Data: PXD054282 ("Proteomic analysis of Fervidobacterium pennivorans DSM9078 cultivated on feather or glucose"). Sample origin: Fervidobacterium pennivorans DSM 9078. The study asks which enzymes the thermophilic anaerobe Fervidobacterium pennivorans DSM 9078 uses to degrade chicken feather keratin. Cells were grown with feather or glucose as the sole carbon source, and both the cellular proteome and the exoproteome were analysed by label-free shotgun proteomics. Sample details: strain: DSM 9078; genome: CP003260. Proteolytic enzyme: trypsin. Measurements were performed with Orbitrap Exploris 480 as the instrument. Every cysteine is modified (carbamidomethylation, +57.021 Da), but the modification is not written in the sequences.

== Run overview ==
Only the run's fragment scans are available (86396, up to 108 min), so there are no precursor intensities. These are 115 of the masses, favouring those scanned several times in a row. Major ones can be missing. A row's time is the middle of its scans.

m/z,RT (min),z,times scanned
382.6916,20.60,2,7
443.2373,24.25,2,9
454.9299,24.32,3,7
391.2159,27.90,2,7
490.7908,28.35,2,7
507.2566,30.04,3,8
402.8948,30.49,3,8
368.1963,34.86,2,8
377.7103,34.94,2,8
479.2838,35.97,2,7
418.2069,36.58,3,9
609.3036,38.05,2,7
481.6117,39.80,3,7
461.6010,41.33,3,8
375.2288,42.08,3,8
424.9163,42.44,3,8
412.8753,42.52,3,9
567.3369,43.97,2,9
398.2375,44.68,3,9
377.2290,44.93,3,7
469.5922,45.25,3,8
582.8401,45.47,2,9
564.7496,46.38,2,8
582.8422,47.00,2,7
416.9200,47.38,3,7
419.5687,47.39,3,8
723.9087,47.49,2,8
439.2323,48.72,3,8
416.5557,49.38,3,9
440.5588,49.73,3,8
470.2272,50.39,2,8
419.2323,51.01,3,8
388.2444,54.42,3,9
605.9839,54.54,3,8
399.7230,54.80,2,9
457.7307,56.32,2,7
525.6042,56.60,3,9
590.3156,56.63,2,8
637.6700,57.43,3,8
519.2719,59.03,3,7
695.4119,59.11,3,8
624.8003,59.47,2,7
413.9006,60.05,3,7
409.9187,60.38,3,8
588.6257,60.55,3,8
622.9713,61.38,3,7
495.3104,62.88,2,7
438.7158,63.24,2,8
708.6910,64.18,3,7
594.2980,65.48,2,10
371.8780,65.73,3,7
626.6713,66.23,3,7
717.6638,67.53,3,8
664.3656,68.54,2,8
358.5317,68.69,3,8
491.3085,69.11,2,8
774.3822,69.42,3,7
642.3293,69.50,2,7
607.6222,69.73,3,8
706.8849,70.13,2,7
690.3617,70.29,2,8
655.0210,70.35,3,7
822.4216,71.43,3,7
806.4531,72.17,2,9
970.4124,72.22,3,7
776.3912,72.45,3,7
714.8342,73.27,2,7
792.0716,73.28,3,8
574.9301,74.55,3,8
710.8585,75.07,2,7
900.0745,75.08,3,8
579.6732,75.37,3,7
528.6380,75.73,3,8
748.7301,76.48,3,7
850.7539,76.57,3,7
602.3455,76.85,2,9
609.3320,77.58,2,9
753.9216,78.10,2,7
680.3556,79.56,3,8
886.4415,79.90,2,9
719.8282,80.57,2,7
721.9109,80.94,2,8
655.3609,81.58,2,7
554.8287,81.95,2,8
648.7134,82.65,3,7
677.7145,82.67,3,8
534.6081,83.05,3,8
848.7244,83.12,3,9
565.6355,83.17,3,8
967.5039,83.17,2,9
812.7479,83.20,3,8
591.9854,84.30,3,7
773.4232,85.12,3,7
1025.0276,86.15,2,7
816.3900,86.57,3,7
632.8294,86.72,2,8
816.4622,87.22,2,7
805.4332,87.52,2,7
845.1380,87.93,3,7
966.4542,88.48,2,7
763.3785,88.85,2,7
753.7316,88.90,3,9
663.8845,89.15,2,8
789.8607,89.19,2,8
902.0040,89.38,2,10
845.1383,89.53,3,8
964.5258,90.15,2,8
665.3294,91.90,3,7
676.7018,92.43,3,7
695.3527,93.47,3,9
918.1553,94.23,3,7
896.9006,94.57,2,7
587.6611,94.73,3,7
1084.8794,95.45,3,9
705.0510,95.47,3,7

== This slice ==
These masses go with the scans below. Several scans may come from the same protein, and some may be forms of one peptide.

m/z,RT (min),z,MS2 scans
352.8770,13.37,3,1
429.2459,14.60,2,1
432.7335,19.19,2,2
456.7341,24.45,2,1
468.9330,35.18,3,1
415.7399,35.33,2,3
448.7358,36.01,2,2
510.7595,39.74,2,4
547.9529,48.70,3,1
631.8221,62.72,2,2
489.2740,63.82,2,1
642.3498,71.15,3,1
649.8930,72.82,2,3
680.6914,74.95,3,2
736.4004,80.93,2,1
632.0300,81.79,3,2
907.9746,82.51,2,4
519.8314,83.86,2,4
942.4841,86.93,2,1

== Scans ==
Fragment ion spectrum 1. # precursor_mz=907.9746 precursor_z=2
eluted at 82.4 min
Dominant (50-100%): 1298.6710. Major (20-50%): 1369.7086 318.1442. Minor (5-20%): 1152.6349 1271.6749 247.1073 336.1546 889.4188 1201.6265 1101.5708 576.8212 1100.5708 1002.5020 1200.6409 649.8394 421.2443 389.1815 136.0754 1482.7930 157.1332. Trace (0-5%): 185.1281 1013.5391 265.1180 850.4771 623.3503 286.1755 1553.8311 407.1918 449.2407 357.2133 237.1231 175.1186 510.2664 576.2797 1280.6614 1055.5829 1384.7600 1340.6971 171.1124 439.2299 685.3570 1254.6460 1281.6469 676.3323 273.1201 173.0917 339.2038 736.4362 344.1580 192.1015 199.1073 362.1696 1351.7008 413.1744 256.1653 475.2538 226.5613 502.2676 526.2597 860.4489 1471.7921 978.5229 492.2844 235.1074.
Matches:
- ASANSIAVVIPYYGYAR, probability 99%
Protein: Ribose-phosphate pyrophosphokinase (prs, H9UBV1)
What each peak is: imm. Y at 136.0754; y1+ at 175.1186; b4+ at 344.1580; b5-H2O+ at 413.1744; b6-H2O+ at 526.2597; y7+ at 889.4188; y8+ at 1002.5020; y9+ at 1101.5708; y10+ at 1200.6409; y11-NH3+ at 1254.6460; y11+ at 1271.6749; y12+ at 1384.7600; y13+ at 1471.7921

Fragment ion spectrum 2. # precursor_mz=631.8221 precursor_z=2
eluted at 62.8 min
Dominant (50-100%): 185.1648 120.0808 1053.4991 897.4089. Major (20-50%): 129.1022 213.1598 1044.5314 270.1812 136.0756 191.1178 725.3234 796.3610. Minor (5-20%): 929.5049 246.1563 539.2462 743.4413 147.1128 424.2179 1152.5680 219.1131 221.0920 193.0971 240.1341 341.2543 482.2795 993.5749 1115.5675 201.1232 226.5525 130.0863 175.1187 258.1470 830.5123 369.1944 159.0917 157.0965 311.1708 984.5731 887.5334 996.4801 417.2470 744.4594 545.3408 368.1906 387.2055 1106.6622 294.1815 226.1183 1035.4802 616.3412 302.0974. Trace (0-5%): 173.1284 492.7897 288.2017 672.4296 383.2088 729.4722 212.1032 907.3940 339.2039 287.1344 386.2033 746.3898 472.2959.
Matches:
- FADGEINVRIE, probability 85%
- none of these, probability 15%
Protein: Ribose-phosphate pyrophosphokinase (prs, H9UBV1)
What each peak is: imm. F at 120.0808; a2+ at 191.1178; b2+ at 219.1131; internal-DGE at 302.0974; y3+ at 417.2470; y6+ at 743.4413; y8+ at 929.5049; y9+ at 1044.5314

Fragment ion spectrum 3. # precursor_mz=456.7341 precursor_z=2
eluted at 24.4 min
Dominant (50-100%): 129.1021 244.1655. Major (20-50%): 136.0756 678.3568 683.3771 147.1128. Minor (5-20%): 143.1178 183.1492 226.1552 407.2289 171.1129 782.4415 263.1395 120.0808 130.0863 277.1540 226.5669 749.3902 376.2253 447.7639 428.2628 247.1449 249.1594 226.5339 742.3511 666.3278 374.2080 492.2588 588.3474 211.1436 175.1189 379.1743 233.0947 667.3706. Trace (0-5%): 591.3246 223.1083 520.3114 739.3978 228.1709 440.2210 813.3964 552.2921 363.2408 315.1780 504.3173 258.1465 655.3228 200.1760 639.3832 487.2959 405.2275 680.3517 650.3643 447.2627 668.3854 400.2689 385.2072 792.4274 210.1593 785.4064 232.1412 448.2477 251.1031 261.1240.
Matches:
- VASYIGM[Oxidation]R, probability 99%
Protein: Ribose-phosphate pyrophosphokinase (prs, H9UBV1)
What each peak is: imm. Y at 136.0756; a2+ at 143.1178; b2+ at 171.1129; y1+ at 175.1189; b3+ at 258.1465; y3-CH4SO+ at 315.1780; y3+ at 379.1743; y4-CH4SO+ at 428.2628; y4+ at 492.2588; b6+ at 591.3246; y5+ at 655.3228; y6-CH4SO+ at 678.3568; y6+ at 742.3511; y7-CH4SO+ at 749.3902; y7+ at 813.3964
Further peaks fit a co-eluting peptide: KVYLYPK (2+), giving y1+ at 147.1128; b2+ at 228.1709; y2+ at 244.1655; y3+ at 407.2289; b4+ at 504.3173; y4+ at 520.3114; y5+ at 683.3771; y6+ at 782.4415

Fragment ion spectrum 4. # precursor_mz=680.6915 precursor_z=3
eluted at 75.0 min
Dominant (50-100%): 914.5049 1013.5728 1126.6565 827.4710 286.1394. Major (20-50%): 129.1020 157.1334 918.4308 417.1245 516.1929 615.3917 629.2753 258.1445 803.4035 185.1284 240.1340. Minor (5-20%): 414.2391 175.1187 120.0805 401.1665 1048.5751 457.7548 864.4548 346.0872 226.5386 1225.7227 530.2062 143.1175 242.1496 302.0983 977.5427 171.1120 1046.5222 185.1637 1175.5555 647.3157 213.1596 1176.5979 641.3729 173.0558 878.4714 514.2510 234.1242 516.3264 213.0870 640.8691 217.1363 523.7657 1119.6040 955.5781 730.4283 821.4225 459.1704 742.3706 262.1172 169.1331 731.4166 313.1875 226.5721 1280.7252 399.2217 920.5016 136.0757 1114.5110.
Matches:
- DGILDDDAVIVSPDVGGVKR, probability 99%
Protein: Ribose-phosphate pyrophosphokinase (prs, H9UBV1)
What each peak is: b2+ at 173.0558; y1+ at 175.1187; internal-VI-CO at 185.1637; internal-PD at 213.0870; internal-VI at 213.1596; a3+ at 258.1445; b3+ at 286.1394; internal-DDA at 302.0983; internal-DDD at 346.0872; b4+ at 399.2217; internal-DDAV at 401.1665; y8++ at 414.2391; internal-DDDA at 417.1245; y9++ at 457.7548; internal-LDDD at 459.1704; b5+ at 514.2510; y5+ at 516.3264; y6+ at 615.3917; b6+ at 629.2753; y16++ at 821.4225; y8+ at 827.4710; y9+ at 914.5049; y10+ at 1013.5728; y11+ at 1126.6565; y12+ at 1225.7227
Further peaks fit a co-eluting peptide: AVAAAINYDALIR (2+), giving b2+ at 171.1120; b3+ at 242.1496; b4+ at 313.1875; y7+ at 864.4548; y8+ at 977.5427; y9+ at 1048.5751

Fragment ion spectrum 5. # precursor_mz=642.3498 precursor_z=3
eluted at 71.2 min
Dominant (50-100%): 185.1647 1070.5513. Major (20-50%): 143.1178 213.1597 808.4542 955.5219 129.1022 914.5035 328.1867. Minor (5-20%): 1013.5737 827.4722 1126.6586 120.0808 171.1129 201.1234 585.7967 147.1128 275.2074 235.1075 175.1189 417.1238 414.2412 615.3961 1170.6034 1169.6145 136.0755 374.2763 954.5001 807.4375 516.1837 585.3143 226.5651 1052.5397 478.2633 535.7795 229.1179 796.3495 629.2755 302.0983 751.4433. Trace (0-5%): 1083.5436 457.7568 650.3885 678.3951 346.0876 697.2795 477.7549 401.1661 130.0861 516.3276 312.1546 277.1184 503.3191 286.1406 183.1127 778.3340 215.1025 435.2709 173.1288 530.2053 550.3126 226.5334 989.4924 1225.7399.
Against scan 4, this peptide measures about 115.03 Da lighter. The peaks in common include scan 4's y6+, y8+, y8++, y9+, y9++, y10+, y11+ and y12+. Moved by the same mass: that scan's b3+ to 171.1129 (b2+ here).
Matches:
- GILDDDAVIVSPDVGGVKR, probability 99%
Protein: Ribose-phosphate pyrophosphokinase (prs, H9UBV1)
What each peak is: a2+ at 143.1178; b2+ at 171.1129; y1+ at 175.1189; internal-DAV at 286.1406; internal-DDA at 302.0983; internal-PDV at 312.1546; internal-DDD at 346.0876; internal-DDAV at 401.1661; y8++ at 414.2412; internal-DDDA at 417.1238; y9++ at 457.7568; y5+ at 516.3276; y6+ at 615.3961; b6+ at 629.2755; y8+ at 827.4722; y9+ at 914.5035; y10+ at 1013.5737; y11+ at 1126.6586; y12+ at 1225.7399

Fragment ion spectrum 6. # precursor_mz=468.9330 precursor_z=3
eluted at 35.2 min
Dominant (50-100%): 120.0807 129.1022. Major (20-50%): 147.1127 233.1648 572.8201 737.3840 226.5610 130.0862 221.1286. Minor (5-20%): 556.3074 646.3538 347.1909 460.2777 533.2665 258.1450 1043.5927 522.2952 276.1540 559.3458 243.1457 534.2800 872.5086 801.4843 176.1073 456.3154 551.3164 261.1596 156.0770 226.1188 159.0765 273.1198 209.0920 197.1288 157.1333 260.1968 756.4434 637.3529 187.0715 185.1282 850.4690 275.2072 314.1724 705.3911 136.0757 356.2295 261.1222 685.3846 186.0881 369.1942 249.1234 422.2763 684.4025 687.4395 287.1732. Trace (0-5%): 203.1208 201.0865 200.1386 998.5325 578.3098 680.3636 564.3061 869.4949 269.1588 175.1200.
Matches:
- IFTGNANKVLAEK, probability 99%
Protein: Ribose-phosphate pyrophosphokinase (prs, H9UBV1)
What each peak is: imm. F at 120.0807; y1-H2O+ at 129.1022; y1-NH3+ at 130.0862; y1+ at 147.1127; internal-LA-CO at 157.1333; internal-TG at 159.0765; internal-LA at 185.1282; internal-NA at 186.0881; internal-AE at 201.0865; internal-FT-CO at 221.1286; a2+ at 233.1648; b2-H2O+ at 243.1457; internal-FT at 249.1234; y2-H2O+ at 258.1450; b2+ at 261.1596; internal-TGN at 273.1198; y2+ at 276.1540; internal-LAE at 314.1724; y3+ at 347.1909; y4+ at 460.2777; y10++ at 522.2952; b5+ at 533.2665; b11-H2O++ at 556.3074; y5+ at 559.3458; y11-NH3++ at 564.3061; y11++ at 572.8201; y12-H2O++ at 637.3529; y12++ at 646.3538; y6+ at 687.4395; y7+ at 801.4843; y8+ at 872.5086; y10+ at 1043.5927
Further peaks fit a co-eluting peptide: NKIAELGEEFKK (3+), giving y2+ at 275.2072; b3+ at 356.2295; y3+ at 422.2763; y4+ at 551.3164; y5+ at 680.3636; y6+ at 737.3840; y7+ at 850.4690

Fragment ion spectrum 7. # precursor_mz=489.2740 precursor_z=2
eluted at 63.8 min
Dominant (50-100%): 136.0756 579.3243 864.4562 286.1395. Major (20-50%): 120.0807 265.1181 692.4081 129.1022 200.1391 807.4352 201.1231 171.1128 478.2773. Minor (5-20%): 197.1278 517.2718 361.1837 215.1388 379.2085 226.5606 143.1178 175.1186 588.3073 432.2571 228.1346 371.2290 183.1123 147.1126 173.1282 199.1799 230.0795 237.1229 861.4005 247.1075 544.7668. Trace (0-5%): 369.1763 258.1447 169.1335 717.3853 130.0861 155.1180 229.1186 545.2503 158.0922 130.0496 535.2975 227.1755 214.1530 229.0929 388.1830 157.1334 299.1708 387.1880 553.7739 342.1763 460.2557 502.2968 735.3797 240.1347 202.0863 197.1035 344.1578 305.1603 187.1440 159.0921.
Matches:
- LGDITVGRF, probability 99%
Protein: Ribose-phosphate pyrophosphokinase (prs, H9UBV1)
What each peak is: imm. F at 120.0807; a2+ at 143.1178; b2+ at 171.1128; internal-TV-CO at 173.1282; internal-TV-H2O at 183.1123; internal-IT-CO at 187.1440; internal-IT-H2O at 197.1278; internal-TV at 201.1231; internal-IT at 215.1388; internal-DI at 229.1186; a3+ at 258.1447; b3+ at 286.1395; y2-NH3+ at 305.1603; internal-ITVG at 371.2290; y3+ at 379.2085; internal-GDIT at 387.1880; y4+ at 478.2773; y5+ at 579.3243; y6+ at 692.4081; y7+ at 807.4352; y8+ at 864.4562

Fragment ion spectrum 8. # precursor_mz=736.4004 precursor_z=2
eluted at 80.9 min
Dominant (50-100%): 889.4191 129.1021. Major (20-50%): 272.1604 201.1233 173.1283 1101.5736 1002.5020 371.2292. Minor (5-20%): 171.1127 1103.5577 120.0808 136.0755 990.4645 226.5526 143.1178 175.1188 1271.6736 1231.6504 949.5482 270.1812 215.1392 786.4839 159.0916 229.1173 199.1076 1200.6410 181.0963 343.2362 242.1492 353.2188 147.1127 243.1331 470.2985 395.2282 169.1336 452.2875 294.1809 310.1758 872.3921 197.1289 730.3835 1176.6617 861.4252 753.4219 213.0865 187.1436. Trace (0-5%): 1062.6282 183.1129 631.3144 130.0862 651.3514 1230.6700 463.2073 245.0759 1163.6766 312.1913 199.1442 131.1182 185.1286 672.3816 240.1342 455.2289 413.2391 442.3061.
Compared with scan 1, the neutral mass is about 343.15 Da lighter. The peaks in common include that scan's y1+, y7+, y8+, y9+, y10+ and y11+.
Matches:
- SIAVVIPYYGYAR, probability 99%
Protein: Ribose-phosphate pyrophosphokinase (prs, H9UBV1)
What each peak is: imm. Y at 136.0755; internal-AV-CO at 143.1178; internal-AV at 171.1127; a2+ at 173.1283; y1+ at 175.1188; b2-H2O+ at 183.1129; internal-IA at 185.1286; internal-VV at 199.1442; b2+ at 201.1233; internal-AVV at 270.1812; b3+ at 272.1604; a4+ at 343.2362; b4-H2O+ at 353.2188; b4+ at 371.2292; b5-H2O+ at 452.2875; b5+ at 470.2985; y7-NH3+ at 872.3921; y7+ at 889.4191; y8+ at 1002.5020; y9+ at 1101.5736; y10+ at 1200.6410; y11+ at 1271.6736

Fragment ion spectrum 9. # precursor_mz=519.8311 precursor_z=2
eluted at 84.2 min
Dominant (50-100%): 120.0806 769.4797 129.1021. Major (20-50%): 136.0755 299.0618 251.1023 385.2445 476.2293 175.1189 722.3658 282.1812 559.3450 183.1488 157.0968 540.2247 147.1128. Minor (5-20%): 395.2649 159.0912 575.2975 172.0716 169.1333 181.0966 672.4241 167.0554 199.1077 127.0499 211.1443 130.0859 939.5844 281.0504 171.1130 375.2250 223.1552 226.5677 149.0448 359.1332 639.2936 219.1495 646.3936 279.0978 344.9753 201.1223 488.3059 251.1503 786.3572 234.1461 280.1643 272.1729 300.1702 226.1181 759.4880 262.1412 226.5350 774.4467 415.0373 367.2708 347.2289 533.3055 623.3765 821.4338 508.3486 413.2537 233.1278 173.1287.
Matches:
- VGLPLAILDK, probability 99%
Protein: Ribose-phosphate pyrophosphokinase (prs, H9UBV1)
What each peak is: a2+ at 129.1021; y1-NH3+ at 130.0859; y1+ at 147.1128; b2+ at 157.0968; y2+ at 262.1412; internal-PLA at 282.1812; y3+ at 375.2250; y7++ at 385.2445; internal-LPLA at 395.2649; y4+ at 488.3059; internal-PLAIL at 508.3486; y5+ at 559.3450; internal-PLAILD at 623.3765; y6+ at 672.4241; y7+ at 769.4797; y9+ at 939.5844

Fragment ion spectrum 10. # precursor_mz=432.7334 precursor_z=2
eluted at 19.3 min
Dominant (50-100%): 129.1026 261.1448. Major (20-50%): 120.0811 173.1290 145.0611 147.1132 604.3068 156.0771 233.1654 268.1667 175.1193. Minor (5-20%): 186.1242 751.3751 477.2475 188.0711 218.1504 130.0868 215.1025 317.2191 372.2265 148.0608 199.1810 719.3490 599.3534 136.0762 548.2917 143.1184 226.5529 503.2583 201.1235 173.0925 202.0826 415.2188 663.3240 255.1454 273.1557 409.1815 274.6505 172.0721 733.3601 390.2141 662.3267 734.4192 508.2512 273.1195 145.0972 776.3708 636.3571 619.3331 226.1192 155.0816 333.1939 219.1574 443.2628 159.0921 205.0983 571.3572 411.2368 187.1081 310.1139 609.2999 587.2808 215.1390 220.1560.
Matches:
- IFTGNANK, probability 95%
Protein: Ribose-phosphate pyrophosphokinase (prs, H9UBV1)
What each peak is: imm. F at 120.0811; y1-H2O+ at 129.1026; y1-NH3+ at 130.0868; y1+ at 147.1132; a2+ at 233.1654; internal-TGN at 273.1195; y5+ at 503.2583; b6-NH3+ at 587.2808; b6+ at 604.3068; y7-H2O+ at 733.3601; y7+ at 751.3751
Further peaks fit a co-eluting peptide: SGGGGASGKW (2+), giving b2+ at 145.0611; b3+ at 202.0826; y1+ at 205.0983; y2+ at 333.1939; y3+ at 390.2141; y4+ at 477.2475; y7+ at 662.3267; y8+ at 719.3490; y9+ at 776.3708

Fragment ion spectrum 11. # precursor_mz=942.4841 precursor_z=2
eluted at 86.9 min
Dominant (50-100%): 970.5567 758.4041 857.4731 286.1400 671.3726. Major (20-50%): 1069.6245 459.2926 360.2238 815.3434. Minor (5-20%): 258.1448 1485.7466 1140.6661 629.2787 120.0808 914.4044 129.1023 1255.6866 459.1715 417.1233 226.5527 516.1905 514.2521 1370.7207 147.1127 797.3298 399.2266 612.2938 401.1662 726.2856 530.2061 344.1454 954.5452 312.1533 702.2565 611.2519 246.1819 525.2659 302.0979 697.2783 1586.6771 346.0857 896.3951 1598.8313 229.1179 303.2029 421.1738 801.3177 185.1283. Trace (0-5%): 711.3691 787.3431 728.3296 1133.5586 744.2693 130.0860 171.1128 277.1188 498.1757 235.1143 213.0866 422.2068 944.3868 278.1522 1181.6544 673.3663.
Relative to scan 4, the neutral mass is about 156.10 Da lighter. Recurring here: scan 4's b3+, b4+, b5+ and b6+. Shifted by that mass: that scan's y5+ to 360.2238 (y4+ here), y6+ to 459.2926 (y5+ here), y8+ to 671.3726 (y7+ here), y9+ to 758.4041 (y8+ here), y10+ to 857.4731 (y9+ here).
Matches:
- DGILDDDAVIVSPDVGGVK, probability 99%
Protein: Ribose-phosphate pyrophosphokinase (prs, H9UBV1)
What each peak is: y1-H2O+ at 129.1023; y1-NH3+ at 130.0860; y1+ at 147.1127; internal-GI at 171.1128; internal-PD at 213.0866; internal-LD at 229.1179; y2+ at 246.1819; a3+ at 258.1448; b3+ at 286.1400; internal-DDA at 302.0979; y3+ at 303.2029; internal-PDV at 312.1533; internal-LDD at 344.1454; internal-DDD at 346.0857; y4+ at 360.2238; b4+ at 399.2266; internal-DDAV at 401.1662; internal-DDDA at 417.1233; internal-LDDD at 459.1715; y5+ at 459.2926; b5+ at 514.2521; internal-PDVGGV at 525.2659; b6+ at 629.2787; y7+ at 671.3726; y8+ at 758.4041; a8+ at 787.3431; b8-H2O+ at 797.3298; b8+ at 815.3434; y9+ at 857.4731; b9-H2O+ at 896.3951; b9+ at 914.4044; y10+ at 970.5567; y11+ at 1069.6245; y12+ at 1140.6661; y13+ at 1255.6866; y14+ at 1370.7207; y15+ at 1485.7466; y16+ at 1598.8313

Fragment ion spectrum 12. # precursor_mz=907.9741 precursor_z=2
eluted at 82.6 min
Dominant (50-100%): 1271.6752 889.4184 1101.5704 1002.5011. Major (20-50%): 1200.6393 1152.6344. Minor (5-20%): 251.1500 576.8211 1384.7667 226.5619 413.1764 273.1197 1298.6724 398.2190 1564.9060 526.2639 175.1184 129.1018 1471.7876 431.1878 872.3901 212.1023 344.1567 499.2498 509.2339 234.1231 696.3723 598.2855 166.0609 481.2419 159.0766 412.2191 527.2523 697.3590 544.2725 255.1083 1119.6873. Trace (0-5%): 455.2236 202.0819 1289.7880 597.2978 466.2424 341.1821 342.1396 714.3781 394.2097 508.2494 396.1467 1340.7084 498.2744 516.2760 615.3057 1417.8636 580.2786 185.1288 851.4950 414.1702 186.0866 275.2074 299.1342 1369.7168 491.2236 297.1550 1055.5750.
The same precursor as scan 1 and at about the same time. Recurring here: that scan's y1+, y7+, y8+, y9+, y10+, y11+, y12+ and y13+.
Matches:
- ASANSIAVVIPYYGYAR, probability 99%
Protein: Ribose-phosphate pyrophosphokinase (prs, H9UBV1)
What each peak is: b2+ at 159.0766; y1+ at 175.1184; internal-IA at 185.1288; internal-AN at 186.0866; internal-NS at 202.0819; b3-H2O+ at 212.1023; internal-SAN-H2O at 255.1083; internal-SAN at 273.1197; b4+ at 344.1567; b5-H2O+ at 413.1764; b5+ at 431.1878; y4+ at 466.2424; a6+ at 516.2760; b6-H2O+ at 526.2639; b6+ at 544.2725; b7-H2O+ at 597.2978; b7-NH3+ at 598.2855; b7+ at 615.3057; b8-H2O+ at 696.3723; b8+ at 714.3781; y7-NH3+ at 872.3901; y7+ at 889.4184; y8+ at 1002.5011; y9+ at 1101.5704; y10+ at 1200.6393; y11+ at 1271.6752; y12+ at 1384.7667; y13+ at 1471.7876

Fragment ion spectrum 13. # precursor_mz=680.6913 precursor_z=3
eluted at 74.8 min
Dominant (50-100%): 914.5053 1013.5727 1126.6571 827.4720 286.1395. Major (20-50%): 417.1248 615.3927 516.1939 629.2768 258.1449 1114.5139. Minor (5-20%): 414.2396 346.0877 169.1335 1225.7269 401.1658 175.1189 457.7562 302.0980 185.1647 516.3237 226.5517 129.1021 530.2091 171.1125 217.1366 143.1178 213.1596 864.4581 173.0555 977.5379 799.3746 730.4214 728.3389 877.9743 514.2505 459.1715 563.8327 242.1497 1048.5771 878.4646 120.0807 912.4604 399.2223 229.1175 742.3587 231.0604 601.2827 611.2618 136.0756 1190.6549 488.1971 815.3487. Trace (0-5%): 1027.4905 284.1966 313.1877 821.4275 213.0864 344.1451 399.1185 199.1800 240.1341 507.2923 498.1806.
The same precursor as scan 4 and at about the same time. Shared peaks include scan 4's y8+, y8++, y9+, y9++, y10+, y11+, y12+ and y16++.
Matches:
- DGILDDDAVIVSPDVGGVKR, probability 99%
Protein: Ribose-phosphate pyrophosphokinase (prs, H9UBV1)
What each peak is: b2+ at 173.0555; y1+ at 175.1189; internal-VI-CO at 185.1647; internal-PD at 213.0864; internal-VI at 213.1596; internal-LD at 229.1175; internal-DD at 231.0604; a3+ at 258.1449; internal-GIL at 284.1966; b3+ at 286.1395; internal-DDA at 302.0980; internal-LDD at 344.1451; internal-DDD at 346.0877; b4+ at 399.2223; internal-DDAV at 401.1658; y8++ at 414.2396; internal-DDDA at 417.1248; y9++ at 457.7562; internal-LDDD at 459.1715; y10++ at 507.2923; b5+ at 514.2505; y5+ at 516.3237; y11++ at 563.8327; a6+ at 601.2827; b6-H2O+ at 611.2618; y6+ at 615.3927; b6+ at 629.2768; y7+ at 730.4214; b8+ at 815.3487; y16++ at 821.4275; y8+ at 827.4720; y17++ at 877.9743; y9+ at 914.5053; y10+ at 1013.5727; b10+ at 1027.4905; y11+ at 1126.6571; y12+ at 1225.7269
Further peaks fit a co-eluting peptide: AVAAAINYDALIR (2+), giving b2+ at 171.1125; b3+ at 242.1497; b4+ at 313.1877; y7+ at 864.4581; y8+ at 977.5379; y9+ at 1048.5771; y11+ at 1190.6549

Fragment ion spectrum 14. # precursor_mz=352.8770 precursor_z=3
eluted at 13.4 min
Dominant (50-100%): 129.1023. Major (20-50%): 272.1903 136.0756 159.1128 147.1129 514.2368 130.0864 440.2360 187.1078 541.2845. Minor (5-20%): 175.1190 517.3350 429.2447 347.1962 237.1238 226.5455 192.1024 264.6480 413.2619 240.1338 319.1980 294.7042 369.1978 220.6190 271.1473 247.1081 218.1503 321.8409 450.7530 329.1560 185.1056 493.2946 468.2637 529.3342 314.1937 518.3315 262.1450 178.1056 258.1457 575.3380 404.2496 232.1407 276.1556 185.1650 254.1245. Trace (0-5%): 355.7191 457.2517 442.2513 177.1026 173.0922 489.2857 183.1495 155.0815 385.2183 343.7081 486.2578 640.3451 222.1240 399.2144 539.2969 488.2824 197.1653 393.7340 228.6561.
Matches:
- AKGRDPITAK, probability 99%
Protein: Ribose-phosphate pyrophosphokinase (prs, H9UBV1)
What each peak is: y1-H2O+ at 129.1023; y1-NH3+ at 130.0864; y1+ at 147.1129; y2+ at 218.1503; b3-NH3+ at 240.1338; b5++ at 264.6480; y3+ at 319.1980; internal-GRD at 329.1560; b4+ at 413.2619; y8++ at 429.2447; internal-KGRD at 457.2517; y9++ at 493.2946; y5+ at 529.3342

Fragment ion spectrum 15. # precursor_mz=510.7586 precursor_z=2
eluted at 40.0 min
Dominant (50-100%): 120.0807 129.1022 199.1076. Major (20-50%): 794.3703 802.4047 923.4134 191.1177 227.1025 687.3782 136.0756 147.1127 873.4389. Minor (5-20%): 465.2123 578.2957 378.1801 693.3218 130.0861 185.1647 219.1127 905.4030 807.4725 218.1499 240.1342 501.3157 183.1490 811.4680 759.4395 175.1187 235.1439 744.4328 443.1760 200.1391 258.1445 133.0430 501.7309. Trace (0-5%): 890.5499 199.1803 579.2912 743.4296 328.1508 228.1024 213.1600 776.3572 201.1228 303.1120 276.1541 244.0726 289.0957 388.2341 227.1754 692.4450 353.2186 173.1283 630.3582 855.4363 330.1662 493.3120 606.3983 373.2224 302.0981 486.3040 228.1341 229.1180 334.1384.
Compared with scan 2, this peptide measures about 242.13 Da lighter. Recurring here: scan 2's b2+. Shifted by that mass: that scan's y3+ to 175.1187 (y1+ here), y6+ to 501.3157 (y4+ here), y8+ to 687.3782 (y6+ here), y9+ to 802.4047 (y7+ here).
Matches:
- FADGEINVR, probability 99%
Protein: Ribose-phosphate pyrophosphokinase (prs, H9UBV1)
What each peak is: imm. F at 120.0807; y1+ at 175.1187; a2+ at 191.1177; b2+ at 219.1127; internal-DGE at 302.0981; b3+ at 334.1384; y3+ at 388.2341; y4+ at 501.3157; y5+ at 630.3582; y6+ at 687.3782; y7+ at 802.4047; y8-H2O+ at 855.4363; y8+ at 873.4389
Further peaks fit a co-eluting peptide: MGNLIAFKK (2+), giving y1+ at 147.1127; b3+ at 303.1120; y4+ at 493.3120; y5+ at 606.3983; y8+ at 890.5499

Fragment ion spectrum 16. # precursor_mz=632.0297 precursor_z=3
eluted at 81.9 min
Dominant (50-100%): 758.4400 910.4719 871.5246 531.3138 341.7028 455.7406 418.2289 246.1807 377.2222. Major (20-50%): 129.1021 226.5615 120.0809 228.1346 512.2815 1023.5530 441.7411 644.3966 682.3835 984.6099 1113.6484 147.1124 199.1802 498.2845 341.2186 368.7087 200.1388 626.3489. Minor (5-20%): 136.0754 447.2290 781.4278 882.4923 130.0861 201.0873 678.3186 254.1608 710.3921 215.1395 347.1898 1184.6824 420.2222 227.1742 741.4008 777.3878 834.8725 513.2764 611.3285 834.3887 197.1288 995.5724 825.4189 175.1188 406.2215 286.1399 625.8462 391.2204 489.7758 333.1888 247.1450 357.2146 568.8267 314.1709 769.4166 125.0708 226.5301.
Matches:
- RPKDNVAEILNIIGDVK, probability 99%
Protein: Ribose-phosphate pyrophosphokinase (prs, H9UBV1)
What each peak is: y1-H2O+ at 129.1021; y1-NH3+ at 130.0861; y1+ at 147.1124; internal-IL-CO at 199.1802; internal-LN-CO at 200.1388; internal-AE at 201.0873; internal-IL at 227.1742; internal-LN at 228.1346; y2+ at 246.1807; b2+ at 254.1608; internal-IGD at 286.1399; internal-AEI at 314.1709; internal-ILN at 341.2186; b6-NH3++ at 347.1898; b7++ at 391.2204; y4+ at 418.2289; b8-NH3++ at 447.2290; b8++ at 455.7406; b9++ at 512.2815; y5+ at 531.3138; b10++ at 568.8267; b5+ at 611.3285; b11++ at 625.8462; precursor-NH3+++ at 626.3489; y6+ at 644.3966; b12++ at 682.3835; b6+ at 710.3921; y7+ at 758.4400; b7+ at 781.4278; y8+ at 871.5246; b8+ at 910.4719; y9+ at 984.6099; b9+ at 1023.5530; y10+ at 1113.6484; y11+ at 1184.6824

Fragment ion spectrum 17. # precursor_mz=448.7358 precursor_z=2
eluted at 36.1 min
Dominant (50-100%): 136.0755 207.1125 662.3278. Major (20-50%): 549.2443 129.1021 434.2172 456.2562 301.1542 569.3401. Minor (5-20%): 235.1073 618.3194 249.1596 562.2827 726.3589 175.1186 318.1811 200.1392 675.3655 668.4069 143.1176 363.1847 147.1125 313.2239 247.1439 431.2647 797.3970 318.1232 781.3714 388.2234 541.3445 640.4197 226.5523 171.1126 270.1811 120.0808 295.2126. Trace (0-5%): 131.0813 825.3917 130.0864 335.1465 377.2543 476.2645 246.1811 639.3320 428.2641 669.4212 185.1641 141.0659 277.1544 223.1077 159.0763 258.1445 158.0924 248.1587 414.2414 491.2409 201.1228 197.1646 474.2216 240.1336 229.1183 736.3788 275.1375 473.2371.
Relative to scan 3, the neutral mass is about 16.00 Da lighter. The peaks in common include scan 3's b2+, b3+ and y1+. Moved by the same mass: that scan's y3+ to 363.1847, y4+ to 476.2645, y5+ to 639.3320, y6+ to 726.3589, y7+ to 797.3970.
Matches:
- VASYIGMR, probability 99%
Protein: Ribose-phosphate pyrophosphokinase (prs, H9UBV1)
What each peak is: imm. Y at 136.0755; a2+ at 143.1176; y1-NH3+ at 158.0924; b2+ at 171.1126; y1+ at 175.1186; b3-H2O+ at 240.1336; b3+ at 258.1445; y3+ at 363.1847; y4+ at 476.2645; y5+ at 639.3320; y6+ at 726.3589; y7+ at 797.3970

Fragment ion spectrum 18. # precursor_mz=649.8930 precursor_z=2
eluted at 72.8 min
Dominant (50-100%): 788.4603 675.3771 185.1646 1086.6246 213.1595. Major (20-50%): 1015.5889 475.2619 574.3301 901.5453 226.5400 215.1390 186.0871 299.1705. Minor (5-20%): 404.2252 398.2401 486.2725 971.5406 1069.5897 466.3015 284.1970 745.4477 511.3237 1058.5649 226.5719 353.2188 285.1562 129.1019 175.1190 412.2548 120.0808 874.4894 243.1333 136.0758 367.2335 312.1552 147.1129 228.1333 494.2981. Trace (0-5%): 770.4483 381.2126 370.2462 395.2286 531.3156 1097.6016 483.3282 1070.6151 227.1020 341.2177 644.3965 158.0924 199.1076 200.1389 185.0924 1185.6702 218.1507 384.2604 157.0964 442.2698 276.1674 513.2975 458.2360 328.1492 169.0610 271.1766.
Matches:
- LVANLLTVAGATR, probability 99%
Protein: Ribose-phosphate pyrophosphokinase (prs, H9UBV1)
What each peak is: y1-NH3+ at 158.0924; y1+ at 175.1190; a2+ at 185.1646; internal-AN at 186.0871; internal-NL-CO at 200.1389; b2+ at 213.1595; internal-LT at 215.1390; internal-NL at 228.1333; y2+ at 276.1674; b3+ at 284.1970; internal-VAN at 285.1562; internal-ANL at 299.1705; internal-NLL at 341.2177; a4+ at 370.2462; b4-NH3+ at 381.2126; b4+ at 398.2401; y4+ at 404.2252; internal-ANLL at 412.2548; y9-H2O++ at 442.2698; y5-NH3+ at 458.2360; y5+ at 475.2619; a5+ at 483.3282; b5-NH3+ at 494.2981; b5+ at 511.3237; y6+ at 574.3301; y7+ at 675.3771; y8-H2O+ at 770.4483; y8+ at 788.4603; y9+ at 901.5453; y10+ at 1015.5889; y11-NH3+ at 1069.5897; y11+ at 1086.6246
Further peaks fit a co-eluting peptide: EISPETLAEIAK (2+), giving y1+ at 147.1129; y2+ at 218.1507; b2+ at 243.1333; y5+ at 531.3156; y6+ at 644.3965; y7+ at 745.4477; y8+ at 874.4894; y9+ at 971.5406; y10+ at 1058.5649

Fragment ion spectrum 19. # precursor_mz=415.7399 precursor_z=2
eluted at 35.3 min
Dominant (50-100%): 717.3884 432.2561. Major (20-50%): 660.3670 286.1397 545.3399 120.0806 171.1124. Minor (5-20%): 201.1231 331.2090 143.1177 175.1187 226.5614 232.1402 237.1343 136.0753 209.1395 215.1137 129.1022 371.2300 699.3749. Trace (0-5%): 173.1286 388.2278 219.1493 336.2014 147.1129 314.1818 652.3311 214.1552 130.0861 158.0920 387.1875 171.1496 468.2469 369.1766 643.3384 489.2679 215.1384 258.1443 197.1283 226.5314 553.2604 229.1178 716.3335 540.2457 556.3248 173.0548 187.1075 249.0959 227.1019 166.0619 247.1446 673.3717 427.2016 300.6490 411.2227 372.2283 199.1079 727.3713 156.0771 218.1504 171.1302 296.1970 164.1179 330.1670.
Against scan 7, this peptide measures about 147.07 Da lighter. The peaks in common include scan 7's b2+ and b3+. Moved by the same mass: that scan's y3+ to 232.1402 (y2+ here), y4+ to 331.2090 (y3+ here), y5+ to 432.2561 (y4+ here), y6+ to 545.3399 (y5+ here), y7+ to 660.3670 (y6+ here).
Matches:
- LGDITVGR, probability 99%
Protein: Ribose-phosphate pyrophosphokinase (prs, H9UBV1)
What each peak is: a2+ at 143.1177; y1-NH3+ at 158.0920; b2+ at 171.1124; internal-GD at 173.0548; internal-TV-CO at 173.1286; y1+ at 175.1187; internal-IT-H2O at 197.1283; internal-TV at 201.1231; y2-NH3+ at 215.1137; internal-IT at 215.1384; internal-DI at 229.1178; y2+ at 232.1402; a3+ at 258.1443; b3+ at 286.1397; y3-NH3+ at 314.1818; internal-DIT at 330.1670; y3+ at 331.2090; internal-ITVG at 371.2300; internal-GDIT at 387.1875; y4+ at 432.2561; y5+ at 545.3399; y6-NH3+ at 643.3384; y6+ at 660.3670; y7-H2O+ at 699.3749; y7+ at 717.3884

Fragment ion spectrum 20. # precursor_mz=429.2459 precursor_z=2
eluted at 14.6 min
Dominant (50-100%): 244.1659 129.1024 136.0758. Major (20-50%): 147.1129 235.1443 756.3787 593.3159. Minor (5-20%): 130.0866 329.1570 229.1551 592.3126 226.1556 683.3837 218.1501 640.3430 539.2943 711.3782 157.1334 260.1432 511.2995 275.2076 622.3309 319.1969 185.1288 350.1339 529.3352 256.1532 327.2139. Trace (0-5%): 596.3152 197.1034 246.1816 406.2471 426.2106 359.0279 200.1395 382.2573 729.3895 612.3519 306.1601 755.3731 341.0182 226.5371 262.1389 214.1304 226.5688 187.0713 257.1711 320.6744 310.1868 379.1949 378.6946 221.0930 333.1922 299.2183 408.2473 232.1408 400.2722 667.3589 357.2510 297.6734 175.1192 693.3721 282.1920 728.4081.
Compared with scan 14, this peptide measures about 199.13 Da lighter. The peaks in common include that scan's y1+, y2+, y3+ and y5+. Moved by the same mass: scan 14's b4+ to 214.1304 (b2+ here).
Matches:
- GRDPITAK, probability 99%
Protein: Ribose-phosphate pyrophosphokinase (prs, H9UBV1)
What each peak is: y1-H2O+ at 129.1024; y1-NH3+ at 130.0866; y1+ at 147.1129; b2-NH3+ at 197.1034; y2-H2O+ at 200.1395; b2+ at 214.1304; y2+ at 218.1501; y3+ at 319.1969; b6++ at 320.6744; b3+ at 329.1570; b4+ at 426.2106; a5+ at 511.2995; y5+ at 529.3352; b5+ at 539.2943; b6-H2O+ at 622.3309; b6+ at 640.3430; a7+ at 683.3837; b7-H2O+ at 693.3721; b7+ at 711.3782

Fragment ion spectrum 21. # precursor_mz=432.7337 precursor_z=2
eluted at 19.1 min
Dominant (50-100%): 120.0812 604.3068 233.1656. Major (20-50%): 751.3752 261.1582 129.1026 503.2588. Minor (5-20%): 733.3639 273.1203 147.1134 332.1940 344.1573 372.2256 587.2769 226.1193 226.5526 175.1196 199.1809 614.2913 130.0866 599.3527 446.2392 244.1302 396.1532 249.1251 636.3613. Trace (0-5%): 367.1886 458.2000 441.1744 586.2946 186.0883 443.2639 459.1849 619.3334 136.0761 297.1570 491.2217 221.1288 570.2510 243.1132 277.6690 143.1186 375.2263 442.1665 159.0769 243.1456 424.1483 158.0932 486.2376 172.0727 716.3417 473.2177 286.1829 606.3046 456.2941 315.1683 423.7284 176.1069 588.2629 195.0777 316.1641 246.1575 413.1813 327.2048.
The same precursor as scan 10 and at about the same time. Shared peaks include scan 10's b6+, y1+, y5+ and y7+.
Matches:
- IFTGNANK, probability 99%
Protein: Ribose-phosphate pyrophosphokinase (prs, H9UBV1)
What each peak is: imm. F at 120.0812; y1-H2O+ at 129.1026; y1-NH3+ at 130.0866; y1+ at 147.1134; internal-NA-CO at 158.0932; internal-TG at 159.0769; internal-GN at 172.0727; internal-NA at 186.0883; internal-FT-CO at 221.1288; a2+ at 233.1656; y2-H2O+ at 243.1456; y2-NH3+ at 244.1302; internal-FT at 249.1251; b2+ at 261.1582; internal-TGN at 273.1203; y3-NH3+ at 315.1683; y3+ at 332.1940; internal-TGNA at 344.1573; y7-H2O++ at 367.1886; precursor-H2O++ at 423.7284; y4+ at 446.2392; y5+ at 503.2588; b6-H2O+ at 586.2946; b6+ at 604.3068; y7-H2O+ at 733.3639; y7+ at 751.3752

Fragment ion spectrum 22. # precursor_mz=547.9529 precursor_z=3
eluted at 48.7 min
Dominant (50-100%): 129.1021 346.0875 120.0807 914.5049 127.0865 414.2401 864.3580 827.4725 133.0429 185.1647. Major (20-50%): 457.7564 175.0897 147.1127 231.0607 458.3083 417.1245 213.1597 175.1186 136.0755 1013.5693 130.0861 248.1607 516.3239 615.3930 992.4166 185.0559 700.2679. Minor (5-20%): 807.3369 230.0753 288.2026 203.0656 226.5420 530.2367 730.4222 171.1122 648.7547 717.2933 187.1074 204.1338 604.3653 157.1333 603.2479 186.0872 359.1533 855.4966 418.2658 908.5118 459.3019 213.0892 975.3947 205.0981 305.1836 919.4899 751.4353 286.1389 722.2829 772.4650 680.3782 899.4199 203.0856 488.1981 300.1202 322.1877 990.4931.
Compared with scan 5, the neutral mass is about 283.19 Da lighter. Recurring here: that scan's y1+, y5+, y6+, y8+, y8++, y9+, y9++ and y10+. Moved by the same mass: that scan's b6+ to 346.0875 (b3+ here).
Matches:
- DDDAVIVSPDVGGVKR, probability 99%
Protein: Ribose-phosphate pyrophosphokinase (prs, H9UBV1)
What each peak is: y1+ at 175.1186; a2+ at 203.0656; b2+ at 231.0607; internal-DAV at 286.1389; internal-SPD at 300.1202; b3+ at 346.0875; y8++ at 414.2401; b4+ at 417.1245; y9++ at 457.7564; y4+ at 459.3019; y5+ at 516.3239; y12-H2O++ at 604.3653; y6+ at 615.3930; y7+ at 730.4222; y8+ at 827.4725; y9+ at 914.5049; y10+ at 1013.5693

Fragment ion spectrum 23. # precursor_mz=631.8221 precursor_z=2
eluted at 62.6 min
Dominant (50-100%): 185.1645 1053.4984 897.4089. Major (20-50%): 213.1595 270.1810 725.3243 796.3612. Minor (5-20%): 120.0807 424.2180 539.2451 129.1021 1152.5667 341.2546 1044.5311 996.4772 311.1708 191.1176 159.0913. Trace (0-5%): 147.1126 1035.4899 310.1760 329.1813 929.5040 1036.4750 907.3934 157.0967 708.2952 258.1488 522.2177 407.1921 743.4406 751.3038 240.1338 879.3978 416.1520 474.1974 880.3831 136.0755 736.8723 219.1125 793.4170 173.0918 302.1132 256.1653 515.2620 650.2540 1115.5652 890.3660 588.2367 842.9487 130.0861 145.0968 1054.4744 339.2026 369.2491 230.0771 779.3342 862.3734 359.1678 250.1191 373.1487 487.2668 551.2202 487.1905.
Same precursor as scan 2 and at about the same time. Recurring here: that scan's b2+, y6+, y8+ and y9+.
Matches:
- FADGEINVRIE, probability 65%
- none of these, probability 35%
Protein: Ribose-phosphate pyrophosphokinase (prs, H9UBV1), if the peptide is right
What each peak is: imm. F at 120.0807; a2+ at 191.1176; b2+ at 219.1125; b4-H2O+ at 373.1487; y6+ at 743.4406; y8+ at 929.5040; y9+ at 1044.5311

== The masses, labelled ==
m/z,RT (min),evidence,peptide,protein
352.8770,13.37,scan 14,AKGRDPITAK,prs
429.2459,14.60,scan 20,GRDPITAK,prs
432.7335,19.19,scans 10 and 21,IFTGNANK,prs
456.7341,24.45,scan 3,VASYIGM[Oxidation]R,prs
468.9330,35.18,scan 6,IFTGNANKVLAEK,prs
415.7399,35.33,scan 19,LGDITVGR,prs
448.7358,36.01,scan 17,VASYIGMR,prs
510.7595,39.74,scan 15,FADGEINVR,prs
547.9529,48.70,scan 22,DDDAVIVSPDVGGVKR,prs
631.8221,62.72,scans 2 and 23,FADGEINVRIE,prs
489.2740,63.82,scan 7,LGDITVGRF,prs
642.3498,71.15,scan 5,GILDDDAVIVSPDVGGVKR,prs
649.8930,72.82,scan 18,LVANLLTVAGATR,prs
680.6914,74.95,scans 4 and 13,DGILDDDAVIVSPDVGGVKR,prs
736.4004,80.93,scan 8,SIAVVIPYYGYAR,prs
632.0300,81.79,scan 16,RPKDNVAEILNIIGDVK,prs
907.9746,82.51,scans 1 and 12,ASANSIAVVIPYYGYAR,prs
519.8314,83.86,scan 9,VGLPLAILDK,prs
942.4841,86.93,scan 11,DGILDDDAVIVSPDVGGVK,prs

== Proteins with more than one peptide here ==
- Scans 1, 2, 3, 4, 5, 6, 7, 8, 9, 10, 11, 12, 13, 14, 15, 16, 17, 18, 19, 20, 21 and 22: 18 peptides of Ribose-phosphate pyrophosphokinase (prs, H9UBV1). These scans cover residues 10-49, 84-100, 105-127, 162-181, 189-198 and 200-216 of its 315 residues. Scan 23 may belong here too.